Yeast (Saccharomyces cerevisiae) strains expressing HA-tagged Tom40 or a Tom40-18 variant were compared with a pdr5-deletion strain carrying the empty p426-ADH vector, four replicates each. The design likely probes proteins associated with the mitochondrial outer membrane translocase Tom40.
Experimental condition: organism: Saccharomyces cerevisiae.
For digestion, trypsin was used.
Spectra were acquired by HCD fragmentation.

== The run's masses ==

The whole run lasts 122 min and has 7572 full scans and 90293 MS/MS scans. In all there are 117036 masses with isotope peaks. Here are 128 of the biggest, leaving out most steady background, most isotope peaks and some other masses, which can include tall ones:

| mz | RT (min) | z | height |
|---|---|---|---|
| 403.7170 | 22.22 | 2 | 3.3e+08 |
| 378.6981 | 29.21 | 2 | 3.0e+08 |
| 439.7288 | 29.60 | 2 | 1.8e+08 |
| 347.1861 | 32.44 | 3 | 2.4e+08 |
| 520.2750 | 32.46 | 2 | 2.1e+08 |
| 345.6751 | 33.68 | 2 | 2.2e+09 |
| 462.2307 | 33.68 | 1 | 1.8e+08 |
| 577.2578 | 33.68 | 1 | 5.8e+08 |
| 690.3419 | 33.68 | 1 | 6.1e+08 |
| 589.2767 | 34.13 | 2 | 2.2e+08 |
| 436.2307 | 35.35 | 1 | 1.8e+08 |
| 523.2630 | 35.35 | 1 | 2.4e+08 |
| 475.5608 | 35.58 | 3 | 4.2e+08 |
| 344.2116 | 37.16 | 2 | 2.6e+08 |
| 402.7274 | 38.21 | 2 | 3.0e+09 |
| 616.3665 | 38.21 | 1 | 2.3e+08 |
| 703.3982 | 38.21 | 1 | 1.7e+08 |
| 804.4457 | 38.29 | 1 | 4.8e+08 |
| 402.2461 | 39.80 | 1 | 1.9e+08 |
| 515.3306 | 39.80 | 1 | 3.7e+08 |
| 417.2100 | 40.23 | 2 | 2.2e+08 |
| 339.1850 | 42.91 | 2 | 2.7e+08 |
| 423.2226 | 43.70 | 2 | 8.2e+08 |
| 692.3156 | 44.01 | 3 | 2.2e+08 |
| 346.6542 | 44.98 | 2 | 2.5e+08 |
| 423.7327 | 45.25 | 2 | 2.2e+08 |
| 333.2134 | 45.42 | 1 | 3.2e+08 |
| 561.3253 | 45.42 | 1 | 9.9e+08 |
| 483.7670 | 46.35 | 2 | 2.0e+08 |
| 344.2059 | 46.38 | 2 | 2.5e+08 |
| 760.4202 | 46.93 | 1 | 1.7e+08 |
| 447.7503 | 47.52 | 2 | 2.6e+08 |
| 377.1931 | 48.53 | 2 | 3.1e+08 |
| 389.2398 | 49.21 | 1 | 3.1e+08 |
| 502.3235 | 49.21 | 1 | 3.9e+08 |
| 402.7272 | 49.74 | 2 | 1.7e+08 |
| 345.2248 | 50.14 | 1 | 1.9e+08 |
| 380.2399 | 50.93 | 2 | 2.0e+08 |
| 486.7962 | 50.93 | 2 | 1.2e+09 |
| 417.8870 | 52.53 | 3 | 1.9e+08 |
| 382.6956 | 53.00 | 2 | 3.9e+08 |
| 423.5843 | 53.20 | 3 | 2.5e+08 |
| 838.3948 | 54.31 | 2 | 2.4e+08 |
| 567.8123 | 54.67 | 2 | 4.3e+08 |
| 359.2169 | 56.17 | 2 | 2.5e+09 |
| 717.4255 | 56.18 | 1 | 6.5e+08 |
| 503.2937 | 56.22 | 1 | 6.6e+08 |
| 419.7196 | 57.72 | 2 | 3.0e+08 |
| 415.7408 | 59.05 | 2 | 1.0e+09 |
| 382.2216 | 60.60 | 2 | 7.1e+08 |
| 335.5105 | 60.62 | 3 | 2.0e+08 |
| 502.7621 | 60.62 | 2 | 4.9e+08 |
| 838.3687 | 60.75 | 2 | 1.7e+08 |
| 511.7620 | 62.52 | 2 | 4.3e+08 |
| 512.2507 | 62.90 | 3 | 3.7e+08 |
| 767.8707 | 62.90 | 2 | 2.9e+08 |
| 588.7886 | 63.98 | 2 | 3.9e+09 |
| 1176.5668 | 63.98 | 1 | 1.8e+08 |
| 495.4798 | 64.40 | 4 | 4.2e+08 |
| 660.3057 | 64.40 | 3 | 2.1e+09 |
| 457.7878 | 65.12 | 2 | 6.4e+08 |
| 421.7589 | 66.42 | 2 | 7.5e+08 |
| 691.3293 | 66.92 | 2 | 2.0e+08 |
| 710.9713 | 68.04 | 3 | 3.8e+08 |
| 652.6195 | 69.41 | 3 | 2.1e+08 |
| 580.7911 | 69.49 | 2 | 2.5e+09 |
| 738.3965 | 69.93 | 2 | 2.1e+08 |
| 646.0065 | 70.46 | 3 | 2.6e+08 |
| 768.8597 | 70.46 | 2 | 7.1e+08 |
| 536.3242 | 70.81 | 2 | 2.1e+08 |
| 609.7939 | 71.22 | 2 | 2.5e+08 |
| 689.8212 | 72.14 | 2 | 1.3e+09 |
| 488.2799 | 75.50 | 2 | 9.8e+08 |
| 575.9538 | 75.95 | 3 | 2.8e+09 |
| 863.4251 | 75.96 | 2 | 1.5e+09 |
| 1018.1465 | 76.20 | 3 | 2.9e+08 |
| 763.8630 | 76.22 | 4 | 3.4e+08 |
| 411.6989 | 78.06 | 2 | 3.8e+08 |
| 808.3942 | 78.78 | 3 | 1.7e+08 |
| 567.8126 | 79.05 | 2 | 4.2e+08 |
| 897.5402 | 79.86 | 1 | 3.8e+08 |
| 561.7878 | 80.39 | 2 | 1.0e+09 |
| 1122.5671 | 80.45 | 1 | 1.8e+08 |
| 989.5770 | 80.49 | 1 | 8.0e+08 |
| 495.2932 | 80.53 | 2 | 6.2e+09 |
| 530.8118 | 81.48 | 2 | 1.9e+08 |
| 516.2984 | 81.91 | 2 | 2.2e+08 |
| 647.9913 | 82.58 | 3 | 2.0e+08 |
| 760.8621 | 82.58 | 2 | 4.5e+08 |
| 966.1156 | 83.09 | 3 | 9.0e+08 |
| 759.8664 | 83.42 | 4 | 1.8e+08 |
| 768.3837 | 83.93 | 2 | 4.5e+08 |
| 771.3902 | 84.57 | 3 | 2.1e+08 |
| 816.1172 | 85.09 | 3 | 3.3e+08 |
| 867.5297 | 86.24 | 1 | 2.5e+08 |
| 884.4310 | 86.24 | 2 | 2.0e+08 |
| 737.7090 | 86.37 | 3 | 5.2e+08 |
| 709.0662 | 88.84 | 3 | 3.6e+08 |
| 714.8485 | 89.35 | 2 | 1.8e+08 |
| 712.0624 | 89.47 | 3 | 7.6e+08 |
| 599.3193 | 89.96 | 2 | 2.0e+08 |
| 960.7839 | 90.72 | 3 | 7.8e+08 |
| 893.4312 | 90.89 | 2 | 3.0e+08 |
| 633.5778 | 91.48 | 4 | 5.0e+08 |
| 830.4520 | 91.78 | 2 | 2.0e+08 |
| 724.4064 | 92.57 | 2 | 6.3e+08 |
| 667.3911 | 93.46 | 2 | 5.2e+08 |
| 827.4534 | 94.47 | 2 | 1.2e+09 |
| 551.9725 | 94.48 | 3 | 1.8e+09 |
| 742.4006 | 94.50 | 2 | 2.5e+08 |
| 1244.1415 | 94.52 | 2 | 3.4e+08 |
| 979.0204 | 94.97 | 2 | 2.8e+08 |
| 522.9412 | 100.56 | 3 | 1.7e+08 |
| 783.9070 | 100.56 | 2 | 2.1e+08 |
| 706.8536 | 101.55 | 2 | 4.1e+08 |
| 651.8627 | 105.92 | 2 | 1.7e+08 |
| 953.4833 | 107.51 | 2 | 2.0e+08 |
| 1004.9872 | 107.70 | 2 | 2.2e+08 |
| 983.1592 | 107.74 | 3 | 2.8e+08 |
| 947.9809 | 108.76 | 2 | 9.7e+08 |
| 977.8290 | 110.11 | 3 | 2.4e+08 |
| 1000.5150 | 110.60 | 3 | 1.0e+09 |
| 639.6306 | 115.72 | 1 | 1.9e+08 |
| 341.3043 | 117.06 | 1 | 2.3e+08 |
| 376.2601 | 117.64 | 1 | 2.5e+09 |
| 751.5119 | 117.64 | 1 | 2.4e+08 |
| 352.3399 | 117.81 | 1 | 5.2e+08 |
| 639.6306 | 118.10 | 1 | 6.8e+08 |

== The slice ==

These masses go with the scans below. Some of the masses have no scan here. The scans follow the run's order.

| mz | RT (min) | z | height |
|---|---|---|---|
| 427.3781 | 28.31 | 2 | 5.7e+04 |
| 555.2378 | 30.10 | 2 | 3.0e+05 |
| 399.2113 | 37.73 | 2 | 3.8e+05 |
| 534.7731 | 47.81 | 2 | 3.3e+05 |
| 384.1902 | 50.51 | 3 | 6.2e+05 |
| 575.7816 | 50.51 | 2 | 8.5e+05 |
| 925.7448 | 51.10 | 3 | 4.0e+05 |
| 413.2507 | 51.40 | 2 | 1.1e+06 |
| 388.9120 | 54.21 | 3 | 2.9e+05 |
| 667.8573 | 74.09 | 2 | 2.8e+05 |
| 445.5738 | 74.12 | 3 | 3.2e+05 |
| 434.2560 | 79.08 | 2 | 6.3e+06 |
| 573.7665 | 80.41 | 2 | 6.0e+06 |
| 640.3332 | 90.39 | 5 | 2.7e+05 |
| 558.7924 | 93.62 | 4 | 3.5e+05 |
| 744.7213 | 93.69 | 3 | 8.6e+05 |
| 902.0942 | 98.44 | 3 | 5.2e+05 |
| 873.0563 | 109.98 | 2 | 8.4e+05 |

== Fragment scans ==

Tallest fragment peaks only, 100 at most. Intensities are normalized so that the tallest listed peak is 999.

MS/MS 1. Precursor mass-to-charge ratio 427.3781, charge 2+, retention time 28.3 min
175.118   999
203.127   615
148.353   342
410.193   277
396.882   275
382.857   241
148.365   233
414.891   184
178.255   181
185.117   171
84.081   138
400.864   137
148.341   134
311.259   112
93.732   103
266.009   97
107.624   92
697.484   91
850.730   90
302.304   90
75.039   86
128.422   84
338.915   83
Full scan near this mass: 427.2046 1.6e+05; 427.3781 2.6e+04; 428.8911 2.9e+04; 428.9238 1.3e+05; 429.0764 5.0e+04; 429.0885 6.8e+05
Interpreted peaks: none
Best match: unknown

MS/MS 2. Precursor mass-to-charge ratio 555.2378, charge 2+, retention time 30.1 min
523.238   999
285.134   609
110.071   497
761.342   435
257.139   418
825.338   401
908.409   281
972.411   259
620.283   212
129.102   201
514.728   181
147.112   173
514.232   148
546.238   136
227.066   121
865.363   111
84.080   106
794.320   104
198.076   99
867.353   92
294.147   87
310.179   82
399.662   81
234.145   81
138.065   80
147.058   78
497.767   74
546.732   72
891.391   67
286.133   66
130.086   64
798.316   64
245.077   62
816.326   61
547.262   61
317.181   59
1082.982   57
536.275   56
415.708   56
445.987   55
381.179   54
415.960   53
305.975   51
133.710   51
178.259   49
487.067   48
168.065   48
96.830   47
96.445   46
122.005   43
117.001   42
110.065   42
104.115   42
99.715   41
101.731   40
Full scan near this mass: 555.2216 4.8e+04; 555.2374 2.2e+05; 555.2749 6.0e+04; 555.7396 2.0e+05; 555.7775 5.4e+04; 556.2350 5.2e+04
Interpreted peaks:
- 147.112: y1
- 294.147: y2
- 381.179: y3
- 825.338: y7
- 972.411: y8
- 285.134: b2
- 816.326: b7
- 129.102: y1-H2O
- 130.086: y1-NH3
- 317.181: y3-CH4SO
- 761.342: y7-CH4SO
- 908.409: y8-CH4SO
- 798.316: b7-H2O
- 399.662: b7-H2O++
- 257.139: a2
- 523.238: precursor-CH4SO++
- 84.080: imm. K-NH3
- 110.071: imm. H
Best match: HFSENNSM[Oxidation]K (very strong)

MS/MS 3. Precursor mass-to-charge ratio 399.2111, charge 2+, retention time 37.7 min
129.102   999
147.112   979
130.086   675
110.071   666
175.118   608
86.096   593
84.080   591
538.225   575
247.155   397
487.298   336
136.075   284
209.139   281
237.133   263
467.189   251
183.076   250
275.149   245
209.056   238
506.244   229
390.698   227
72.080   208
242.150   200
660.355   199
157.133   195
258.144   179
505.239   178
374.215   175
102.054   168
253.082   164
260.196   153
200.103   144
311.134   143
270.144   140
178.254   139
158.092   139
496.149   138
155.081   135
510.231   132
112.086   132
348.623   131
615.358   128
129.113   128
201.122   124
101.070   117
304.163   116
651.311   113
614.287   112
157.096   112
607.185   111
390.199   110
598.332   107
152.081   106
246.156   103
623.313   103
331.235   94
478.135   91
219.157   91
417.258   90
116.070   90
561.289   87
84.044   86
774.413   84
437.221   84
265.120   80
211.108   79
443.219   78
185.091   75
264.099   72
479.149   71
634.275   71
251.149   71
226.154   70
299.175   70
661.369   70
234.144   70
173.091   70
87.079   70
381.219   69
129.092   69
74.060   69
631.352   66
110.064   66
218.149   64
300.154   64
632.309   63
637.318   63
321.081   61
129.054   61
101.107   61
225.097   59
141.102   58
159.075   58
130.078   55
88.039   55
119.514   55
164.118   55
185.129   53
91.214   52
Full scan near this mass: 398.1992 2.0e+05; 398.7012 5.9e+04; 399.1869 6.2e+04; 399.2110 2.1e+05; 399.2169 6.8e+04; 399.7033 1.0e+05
Interpreted peaks:
- 147.112: y1
- 260.196: y2
- 331.235: y3
- 561.289: y5
- 660.355: y6
- 237.133: b2
- 467.189: b4
- 538.225: b5
- 651.311: b6
- 129.102: y1-H2O
- 130.086: y1-NH3
- 209.139: a2
- 510.231: a5
- 623.313: a6
- 390.199: precursor-H2O++
- 390.698: precursor-NH3++
- 300.154: internal DAI
- 72.080: imm. V
- 84.080: imm. K-NH3
- 86.096: imm. L/I
- 88.039: imm. D
- 101.107: imm. K
- 110.071: imm. H
Best match: HVDDAIK (strong)

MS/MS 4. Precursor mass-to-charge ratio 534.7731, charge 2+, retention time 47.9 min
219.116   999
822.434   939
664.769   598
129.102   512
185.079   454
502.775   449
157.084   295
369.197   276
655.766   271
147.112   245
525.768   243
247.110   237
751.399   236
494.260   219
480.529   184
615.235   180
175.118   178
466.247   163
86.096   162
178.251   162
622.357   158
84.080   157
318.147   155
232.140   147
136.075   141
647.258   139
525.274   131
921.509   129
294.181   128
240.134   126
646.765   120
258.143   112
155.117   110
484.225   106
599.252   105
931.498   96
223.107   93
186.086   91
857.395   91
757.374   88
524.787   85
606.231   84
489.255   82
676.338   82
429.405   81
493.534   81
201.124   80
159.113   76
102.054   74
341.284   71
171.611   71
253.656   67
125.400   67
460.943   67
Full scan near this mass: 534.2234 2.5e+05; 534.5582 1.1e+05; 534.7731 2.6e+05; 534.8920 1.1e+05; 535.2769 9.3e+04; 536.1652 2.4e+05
Interpreted peaks:
- 147.112: y1
- 294.181: y2
- 622.357: y5
- 751.399: y6
- 822.434: y7
- 921.509: y8
- 247.110: b2
- 318.147: b3
- 129.102: y1-H2O
- 219.116: a2
- 502.775: precursor-CH4SO++
- 525.768: precursor-H2O++
- 84.080: imm. K-NH3
- 102.054: imm. E
Best match: M[Oxidation]VAEAEKFK (very strong)

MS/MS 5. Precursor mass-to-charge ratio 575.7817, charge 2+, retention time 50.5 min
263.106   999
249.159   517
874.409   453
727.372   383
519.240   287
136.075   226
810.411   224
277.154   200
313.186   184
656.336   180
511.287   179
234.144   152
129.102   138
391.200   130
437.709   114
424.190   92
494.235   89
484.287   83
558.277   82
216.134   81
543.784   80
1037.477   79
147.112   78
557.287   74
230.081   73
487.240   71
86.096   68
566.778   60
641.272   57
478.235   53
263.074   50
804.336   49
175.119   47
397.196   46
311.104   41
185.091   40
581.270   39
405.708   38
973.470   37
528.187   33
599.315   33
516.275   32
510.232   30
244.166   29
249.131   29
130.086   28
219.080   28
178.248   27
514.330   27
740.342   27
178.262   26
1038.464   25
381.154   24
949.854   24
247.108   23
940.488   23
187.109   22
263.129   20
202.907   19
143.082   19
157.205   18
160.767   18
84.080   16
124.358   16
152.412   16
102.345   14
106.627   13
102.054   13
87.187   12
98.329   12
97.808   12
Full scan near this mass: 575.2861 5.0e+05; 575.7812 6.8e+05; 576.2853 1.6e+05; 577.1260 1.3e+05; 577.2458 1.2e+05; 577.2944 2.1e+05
Interpreted peaks:
- 147.112: y1
- 234.144: y2
- 484.287: y4
- 599.315: y5
- 656.336: y6
- 727.372: y7
- 874.409: y8
- 437.709: y8++
- 1037.477: y9
- 519.240: y9++
- 277.154: b2
- 424.190: b3
- 804.336: b7
- 129.102: y1-H2O
- 130.086: y1-NH3
- 216.134: y2-H2O
- 810.411: y8-CH4SO
- 405.708: y8-CH4SO++
- 973.470: y9-CH4SO
- 487.240: y9-CH4SO++
- 510.232: y9-H2O++
- 249.159: a2
- 543.784: precursor-CH4SO++
- 566.778: precursor-H2O++
- 219.080: internal M[Oxidation]A
- 311.104: internal YM[Oxidation]
- 381.154: internal AGDH
- 84.080: imm. K-NH3
- 86.096: imm. L/I
- 136.075: imm. Y
Best match: LYM[Oxidation]AGDHISK (very strong)

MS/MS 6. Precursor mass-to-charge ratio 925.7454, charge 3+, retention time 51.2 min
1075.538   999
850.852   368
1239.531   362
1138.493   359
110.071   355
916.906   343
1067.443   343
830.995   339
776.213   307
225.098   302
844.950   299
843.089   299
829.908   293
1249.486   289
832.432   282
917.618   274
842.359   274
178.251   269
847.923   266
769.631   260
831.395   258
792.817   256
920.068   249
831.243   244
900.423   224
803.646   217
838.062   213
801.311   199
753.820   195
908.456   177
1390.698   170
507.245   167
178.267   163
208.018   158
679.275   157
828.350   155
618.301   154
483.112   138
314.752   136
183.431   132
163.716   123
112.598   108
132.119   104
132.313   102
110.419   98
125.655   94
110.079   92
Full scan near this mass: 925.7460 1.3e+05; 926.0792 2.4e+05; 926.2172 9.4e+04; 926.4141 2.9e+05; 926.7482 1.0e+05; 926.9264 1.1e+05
Interpreted peaks:
- 1075.538: y11
- 225.098: b2
- 1249.486: b11
- 801.311: b14++
- 850.852: b15++
- 920.068: precursor-NH3+++
- 110.071: imm. H
Best match: HSDSYSNNETNHTNVPISSTGGTNNK (weak)

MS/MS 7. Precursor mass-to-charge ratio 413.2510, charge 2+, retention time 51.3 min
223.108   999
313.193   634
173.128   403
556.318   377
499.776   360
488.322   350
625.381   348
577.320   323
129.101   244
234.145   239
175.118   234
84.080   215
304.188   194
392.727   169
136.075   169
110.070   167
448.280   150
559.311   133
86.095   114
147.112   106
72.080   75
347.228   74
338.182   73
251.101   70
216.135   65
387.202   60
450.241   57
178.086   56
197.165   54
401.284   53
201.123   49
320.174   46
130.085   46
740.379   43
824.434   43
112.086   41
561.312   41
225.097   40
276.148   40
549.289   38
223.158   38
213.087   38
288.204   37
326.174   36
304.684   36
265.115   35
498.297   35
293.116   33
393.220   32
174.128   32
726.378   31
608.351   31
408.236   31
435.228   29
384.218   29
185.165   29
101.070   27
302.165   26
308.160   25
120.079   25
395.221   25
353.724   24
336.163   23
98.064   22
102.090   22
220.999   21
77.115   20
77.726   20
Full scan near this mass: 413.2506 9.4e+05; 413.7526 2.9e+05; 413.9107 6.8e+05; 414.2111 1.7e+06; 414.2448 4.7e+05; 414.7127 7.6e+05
Interpreted peaks:
- 175.118: y1
- 288.204: y2
- 401.284: y3
- 488.322: y4
- 625.381: y5
- 313.193: y5++
- 201.123: b2
- 338.182: b3
- 608.351: y5-NH3
- 304.188: y5-H2O++
- 304.684: y5-NH3++
- 353.724: y6-H2O++
- 320.174: b3-H2O
- 173.128: a2
- 72.080: imm. V
- 86.095: imm. L/I
- 110.070: imm. H
- 112.086: imm. R-NH3
Best match: TVHSILR (strong)

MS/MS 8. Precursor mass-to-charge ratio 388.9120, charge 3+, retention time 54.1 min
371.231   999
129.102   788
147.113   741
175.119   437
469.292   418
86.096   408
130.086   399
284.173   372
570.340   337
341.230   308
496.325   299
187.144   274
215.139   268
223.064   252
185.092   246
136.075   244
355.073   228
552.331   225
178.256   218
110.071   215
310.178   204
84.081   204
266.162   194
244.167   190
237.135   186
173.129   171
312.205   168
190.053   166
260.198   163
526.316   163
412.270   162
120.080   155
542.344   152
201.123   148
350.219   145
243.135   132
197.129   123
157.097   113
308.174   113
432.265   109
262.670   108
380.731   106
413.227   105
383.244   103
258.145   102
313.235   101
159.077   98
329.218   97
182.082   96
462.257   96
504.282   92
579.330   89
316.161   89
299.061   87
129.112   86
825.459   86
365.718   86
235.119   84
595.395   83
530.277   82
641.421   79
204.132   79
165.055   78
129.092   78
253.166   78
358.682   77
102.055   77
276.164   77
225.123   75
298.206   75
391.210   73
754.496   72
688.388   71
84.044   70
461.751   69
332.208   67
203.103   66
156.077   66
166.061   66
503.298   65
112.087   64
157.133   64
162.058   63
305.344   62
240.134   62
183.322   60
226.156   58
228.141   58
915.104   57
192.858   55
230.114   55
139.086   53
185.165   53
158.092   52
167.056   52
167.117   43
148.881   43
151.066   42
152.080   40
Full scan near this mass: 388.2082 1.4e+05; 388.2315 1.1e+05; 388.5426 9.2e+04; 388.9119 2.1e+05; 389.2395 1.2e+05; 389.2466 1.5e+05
Interpreted peaks:
- 147.113: y1
- 284.173: y2
- 383.244: y3
- 496.325: y4
- 595.395: y5
- 298.206: y5++
- 228.141: b2
- 341.230: b3
- 412.270: b4
- 469.292: b5
- 570.340: b6
- 129.102: y1-H2O
- 130.086: y1-NH3
- 266.162: y2-H2O
- 552.331: b6-H2O
- 129.112: a1
- 313.235: a3
- 542.344: a6
- 230.114: internal AGT
- 240.134: internal GTV-H2O
- 258.145: internal GTV
- 350.219: internal LVH
- 371.231: internal GTVL
- 84.081: imm. K-NH3
- 86.096: imm. L/I
- 110.071: imm. H
- 112.087: imm. R-NH3
Best match: RALAGTVLVHK (very strong)

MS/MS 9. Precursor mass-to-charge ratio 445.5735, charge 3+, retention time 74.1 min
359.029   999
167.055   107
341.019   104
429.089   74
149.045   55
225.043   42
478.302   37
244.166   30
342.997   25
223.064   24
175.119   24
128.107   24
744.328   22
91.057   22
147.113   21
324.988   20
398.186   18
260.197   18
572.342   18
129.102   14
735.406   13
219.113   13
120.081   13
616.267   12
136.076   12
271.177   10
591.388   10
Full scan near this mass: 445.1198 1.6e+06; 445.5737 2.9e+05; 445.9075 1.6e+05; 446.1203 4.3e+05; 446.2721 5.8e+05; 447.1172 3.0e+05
Interpreted peaks:
- 147.113: y1
- 260.197: y2
- 478.302: y4
- 591.388: y5
- 616.267: b5
- 744.328: b6
- 129.102: y1-H2O
- 120.081: imm. F
Best match: ERDTNQIFALK (strong)

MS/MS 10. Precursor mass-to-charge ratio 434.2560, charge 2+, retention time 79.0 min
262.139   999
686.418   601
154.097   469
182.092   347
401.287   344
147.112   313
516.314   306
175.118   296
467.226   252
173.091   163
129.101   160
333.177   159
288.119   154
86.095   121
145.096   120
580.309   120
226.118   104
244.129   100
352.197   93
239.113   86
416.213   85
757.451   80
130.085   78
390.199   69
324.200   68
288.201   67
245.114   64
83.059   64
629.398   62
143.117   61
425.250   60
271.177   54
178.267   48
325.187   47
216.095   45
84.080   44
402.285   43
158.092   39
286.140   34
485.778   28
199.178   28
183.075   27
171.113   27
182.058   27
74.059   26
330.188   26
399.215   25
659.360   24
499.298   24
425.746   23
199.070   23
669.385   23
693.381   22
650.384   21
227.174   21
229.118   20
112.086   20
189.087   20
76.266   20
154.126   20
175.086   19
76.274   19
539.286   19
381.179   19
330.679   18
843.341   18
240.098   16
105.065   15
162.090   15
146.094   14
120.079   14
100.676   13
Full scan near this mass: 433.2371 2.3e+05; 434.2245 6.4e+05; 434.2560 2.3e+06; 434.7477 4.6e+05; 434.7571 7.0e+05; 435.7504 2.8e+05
Interpreted peaks:
- 175.118: y1
- 288.201: y2
- 401.287: y3
- 226.118: b2
- 467.226: b5
- 580.309: b6
- 693.381: b7
- 158.092: y1-NH3
- 271.177: y2-NH3
- 425.250: precursor-H2O++
- 425.746: precursor-NH3++
- 86.095: imm. L/I
- 112.086: imm. R-NH3
Best match: PQPGSLIR (weak) / HLESILR (very weak)
More than one sequence is compatible with the scan.

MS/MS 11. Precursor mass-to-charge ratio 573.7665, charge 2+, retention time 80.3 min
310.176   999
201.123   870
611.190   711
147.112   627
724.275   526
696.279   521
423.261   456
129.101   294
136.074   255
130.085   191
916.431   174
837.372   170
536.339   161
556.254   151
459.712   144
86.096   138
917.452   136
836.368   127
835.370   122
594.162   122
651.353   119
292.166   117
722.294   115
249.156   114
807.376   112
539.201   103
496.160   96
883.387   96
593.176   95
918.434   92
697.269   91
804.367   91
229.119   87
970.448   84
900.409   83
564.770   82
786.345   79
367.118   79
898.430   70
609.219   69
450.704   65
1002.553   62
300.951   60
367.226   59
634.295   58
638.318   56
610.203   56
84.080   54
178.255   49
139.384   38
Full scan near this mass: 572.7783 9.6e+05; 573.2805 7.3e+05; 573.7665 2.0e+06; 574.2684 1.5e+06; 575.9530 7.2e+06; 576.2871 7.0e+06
Interpreted peaks:
- 147.112: y1
- 310.176: y2
- 423.261: y3
- 536.339: y4
- 804.367: y6
- 459.712: y7++
- 229.119: b2
- 496.160: b4
- 611.190: b5
- 724.275: b6
- 837.372: b7
- 129.101: y1-H2O
- 130.085: y1-NH3
- 292.166: y2-H2O
- 900.409: y7-H2O
- 450.704: y7-H2O++
- 593.176: b5-H2O
- 594.162: b5-NH3
- 201.123: a2
- 696.279: a6
- 564.770: precursor-H2O++
- 84.080: imm. K-NH3
- 86.096: imm. L/I
- 136.074: imm. Y
Best match: DINEDILYK, carrying an aluminium ion in place of three protons (+23.958 Da) at an undetermined site (strong)

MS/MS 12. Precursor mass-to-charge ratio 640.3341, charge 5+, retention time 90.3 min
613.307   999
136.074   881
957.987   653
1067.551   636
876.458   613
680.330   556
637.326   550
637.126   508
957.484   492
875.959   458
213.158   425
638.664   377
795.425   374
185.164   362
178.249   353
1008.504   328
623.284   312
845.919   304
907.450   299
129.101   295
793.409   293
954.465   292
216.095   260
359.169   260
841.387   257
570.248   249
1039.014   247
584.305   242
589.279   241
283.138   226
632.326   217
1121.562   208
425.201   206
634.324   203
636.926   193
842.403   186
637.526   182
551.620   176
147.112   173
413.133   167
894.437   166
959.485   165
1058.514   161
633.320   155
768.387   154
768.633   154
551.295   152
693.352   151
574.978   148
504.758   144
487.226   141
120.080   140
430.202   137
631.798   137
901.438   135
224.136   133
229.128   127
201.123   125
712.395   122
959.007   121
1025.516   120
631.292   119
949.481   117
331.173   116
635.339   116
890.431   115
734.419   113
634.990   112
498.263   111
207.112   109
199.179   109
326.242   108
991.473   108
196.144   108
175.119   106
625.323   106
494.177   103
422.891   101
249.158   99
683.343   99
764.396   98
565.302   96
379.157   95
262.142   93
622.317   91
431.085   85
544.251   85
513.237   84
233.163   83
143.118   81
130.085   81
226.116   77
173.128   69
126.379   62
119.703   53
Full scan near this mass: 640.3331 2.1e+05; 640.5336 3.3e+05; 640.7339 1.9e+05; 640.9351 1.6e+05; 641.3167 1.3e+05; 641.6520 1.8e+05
Interpreted peaks:
- 175.119: y1
- 565.302: y4
- 680.330: y5
- 793.409: y6
- 907.450: y7
- 1008.504: y8
- 504.758: y8++
- 845.919: y14++
- 422.891: b11+++
- 551.295: b15+++
- 875.959: b16++
- 584.305: b16+++
- 957.484: b17++
- 638.664: b17+++
- 1039.014: b18++
- 764.396: b20+++
- 959.485: b25+++
- 890.431: y7-NH3
- 991.473: y8-NH3
- 634.324: y10-NH3++
- 901.438: y15-NH3++
- 957.987: y16-NH3++
- 226.116: b2-NH3
- 625.323: b11-NH3++
- 636.926: precursor-NH3^5
- 283.138: internal PQG
- 120.080: imm. F
- 136.074: imm. Y
- 637.126: precursor-NH3^5 isotope
- 637.326: precursor-NH3^5 2nd isotope
- 637.526: precursor-NH3^5 3rd isotope
- 876.458: b16++ isotope
Best match: KNFKPQGSIEHLQSGVYYLTNIDDKFR (very strong)
Probably co-isolated: IVLLDSSLEYK/2 at m/z 640.36, with y1 147.112, b2 213.158, b3 326.242, y7 841.387, y8 954.465, y9 1067.551

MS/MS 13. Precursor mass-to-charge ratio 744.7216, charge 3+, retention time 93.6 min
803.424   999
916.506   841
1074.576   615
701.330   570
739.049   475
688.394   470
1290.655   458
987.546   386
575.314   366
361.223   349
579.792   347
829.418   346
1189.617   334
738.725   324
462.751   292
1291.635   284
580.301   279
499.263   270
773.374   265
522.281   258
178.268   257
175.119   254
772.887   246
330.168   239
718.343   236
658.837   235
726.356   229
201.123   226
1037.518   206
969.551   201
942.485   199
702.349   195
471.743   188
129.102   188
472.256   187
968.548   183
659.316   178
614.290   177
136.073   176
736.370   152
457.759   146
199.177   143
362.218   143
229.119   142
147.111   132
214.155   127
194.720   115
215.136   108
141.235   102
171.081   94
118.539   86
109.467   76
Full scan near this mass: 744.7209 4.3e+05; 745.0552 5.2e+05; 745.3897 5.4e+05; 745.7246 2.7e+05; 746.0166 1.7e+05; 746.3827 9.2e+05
Interpreted peaks:
- 175.119: y1
- 361.223: y3
- 575.314: y5
- 688.394: y6
- 803.424: y7
- 916.506: y8
- 987.546: y9
- 1074.576: y10
- 1189.617: y11
- 1290.655: y12
- 499.263: b4
- 701.330: b6
- 829.418: b7
- 942.485: b8
- 522.281: b9++
- 579.792: b10++
- 658.837: b12++
- 772.887: b14++
- 969.551: y9-H2O
- 462.751: b8-H2O++
- 614.290: b11-H2O++
- 738.725: precursor-H2O+++
- 739.049: precursor-NH3+++
- 201.123: internal ID-CO
- 229.119: internal ID
- 330.168: internal LTD
Best match: NRIDSDKLTDSAIDIVDSVR (very strong)

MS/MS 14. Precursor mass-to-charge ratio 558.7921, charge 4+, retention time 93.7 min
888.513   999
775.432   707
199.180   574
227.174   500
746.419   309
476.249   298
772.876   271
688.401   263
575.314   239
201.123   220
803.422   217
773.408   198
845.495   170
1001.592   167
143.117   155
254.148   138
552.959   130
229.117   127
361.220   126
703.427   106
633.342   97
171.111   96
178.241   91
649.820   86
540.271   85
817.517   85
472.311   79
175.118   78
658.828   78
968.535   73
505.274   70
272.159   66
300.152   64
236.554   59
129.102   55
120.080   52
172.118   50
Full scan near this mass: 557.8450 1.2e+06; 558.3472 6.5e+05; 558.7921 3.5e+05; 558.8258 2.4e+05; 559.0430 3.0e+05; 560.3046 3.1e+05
Same neutral mass as scan 13, in a different charge state and at about the same time. The peaks in common include scan 13's b12++, b14++, y1, y3, y5, y6 and y7.
Interpreted peaks:
- 175.118: y1
- 361.220: y3
- 476.249: y4
- 575.314: y5
- 688.401: y6
- 803.422: y7
- 658.828: b12++
- 772.876: b14++
- 649.820: b12-H2O++
- 254.148: internal SAI-H2O
- 272.159: internal SAI
Best match: NRIDSDKLTDSAIDIVDSVR (strong)

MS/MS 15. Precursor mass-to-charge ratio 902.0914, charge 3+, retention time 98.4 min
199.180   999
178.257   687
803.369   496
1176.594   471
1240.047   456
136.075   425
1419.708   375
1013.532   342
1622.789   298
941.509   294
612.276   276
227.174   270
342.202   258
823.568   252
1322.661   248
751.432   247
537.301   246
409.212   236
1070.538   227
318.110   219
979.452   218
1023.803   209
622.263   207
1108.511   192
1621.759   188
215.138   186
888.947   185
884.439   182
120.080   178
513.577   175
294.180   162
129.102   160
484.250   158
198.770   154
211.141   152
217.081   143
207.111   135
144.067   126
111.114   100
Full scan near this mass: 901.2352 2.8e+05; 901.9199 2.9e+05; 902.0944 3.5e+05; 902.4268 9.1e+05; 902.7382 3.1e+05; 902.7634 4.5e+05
Interpreted peaks:
- 409.212: y3
- 537.301: y4
- 751.432: y6
- 1013.532: y8
- 1176.594: y9
- 1419.708: y12
- 1621.759: y14
- 227.174: b2
- 342.202: b3
- 129.102: y1-H2O
- 199.180: a2
- 215.138: internal TL
- 217.081: internal DT
- 120.080: imm. F
- 136.075: imm. Y
Best match: IIDN[Deamidated]GYAYATSDGSVYFDTLKFDK (strong)

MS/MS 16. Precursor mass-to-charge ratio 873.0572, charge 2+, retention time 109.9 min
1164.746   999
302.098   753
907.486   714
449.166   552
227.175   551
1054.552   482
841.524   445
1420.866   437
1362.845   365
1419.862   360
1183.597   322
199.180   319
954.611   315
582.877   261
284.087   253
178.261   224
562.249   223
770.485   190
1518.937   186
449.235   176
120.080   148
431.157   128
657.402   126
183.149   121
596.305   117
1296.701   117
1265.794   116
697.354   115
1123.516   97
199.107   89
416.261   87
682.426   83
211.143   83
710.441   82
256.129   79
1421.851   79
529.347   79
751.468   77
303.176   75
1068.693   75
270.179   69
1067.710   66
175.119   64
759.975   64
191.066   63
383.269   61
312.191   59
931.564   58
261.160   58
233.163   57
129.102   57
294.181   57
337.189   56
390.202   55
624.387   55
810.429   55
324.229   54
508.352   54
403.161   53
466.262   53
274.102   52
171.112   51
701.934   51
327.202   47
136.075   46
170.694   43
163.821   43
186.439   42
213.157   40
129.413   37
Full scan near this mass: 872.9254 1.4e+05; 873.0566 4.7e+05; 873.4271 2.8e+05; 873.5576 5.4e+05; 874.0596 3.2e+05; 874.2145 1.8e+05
Interpreted peaks:
- 175.119: y1
- 303.176: y2
- 416.261: y3
- 529.347: y4
- 657.402: y5
- 770.485: y6
- 841.524: y7
- 954.611: y8
- 1164.746: y10
- 582.877: y10++
- 1265.794: y11
- 1362.845: y12
- 1419.862: y13
- 710.441: y13++
- 1518.937: y14
- 759.975: y14++
- 227.175: b2
- 383.269: b4
- 624.387: y11-H2O++
- 701.934: y13-NH3++
- 751.468: y14-NH3++
- 199.180: a2
- 171.112: internal PT-CO
- 183.149: internal PL-CO
- 199.107: internal PT
- 211.143: internal PL
- 256.129: internal GPT
- 270.179: internal LVG
- 294.181: internal TPL-H2O
- 312.191: internal TPL
- 324.229: internal PLL
- 508.352: internal PLLAL
- 1420.866: y13 isotope
Best match: ILVGPTPLLALQLIQR (very strong)

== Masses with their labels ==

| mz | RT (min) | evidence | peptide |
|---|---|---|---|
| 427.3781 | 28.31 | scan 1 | not assigned |
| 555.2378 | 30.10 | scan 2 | HFSENNSM[Oxidation]K |
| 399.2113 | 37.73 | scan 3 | HVDDAIK |
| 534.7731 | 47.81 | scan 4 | M[Oxidation]VAEAEKFK |
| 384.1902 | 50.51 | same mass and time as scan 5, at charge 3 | LYM[Oxidation]AGDHISK |
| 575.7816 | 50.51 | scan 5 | LYM[Oxidation]AGDHISK |
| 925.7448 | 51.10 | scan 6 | HSDSYSNNETNHTNVPISSTGGTNNK (uncertain) |
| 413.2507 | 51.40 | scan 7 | TVHSILR |
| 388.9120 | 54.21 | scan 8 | RALAGTVLVHK |
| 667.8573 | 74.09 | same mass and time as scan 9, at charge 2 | ERDTNQIFALK |
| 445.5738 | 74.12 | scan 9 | ERDTNQIFALK |
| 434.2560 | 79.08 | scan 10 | PQPGSLIR (only a guess) |
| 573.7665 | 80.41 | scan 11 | DINEDILYK plus an aluminium ion in place of three protons (+23.958 Da), site not determined |
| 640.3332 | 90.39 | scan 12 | KNFKPQGSIEHLQSGVYYLTNIDDKFR |
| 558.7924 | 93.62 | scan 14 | NRIDSDKLTDSAIDIVDSVR |
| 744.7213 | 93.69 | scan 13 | NRIDSDKLTDSAIDIVDSVR |
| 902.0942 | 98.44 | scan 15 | IIDN[Deamidated]GYAYATSDGSVYFDTLKFDK |
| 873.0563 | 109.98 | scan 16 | ILVGPTPLLALQLIQR |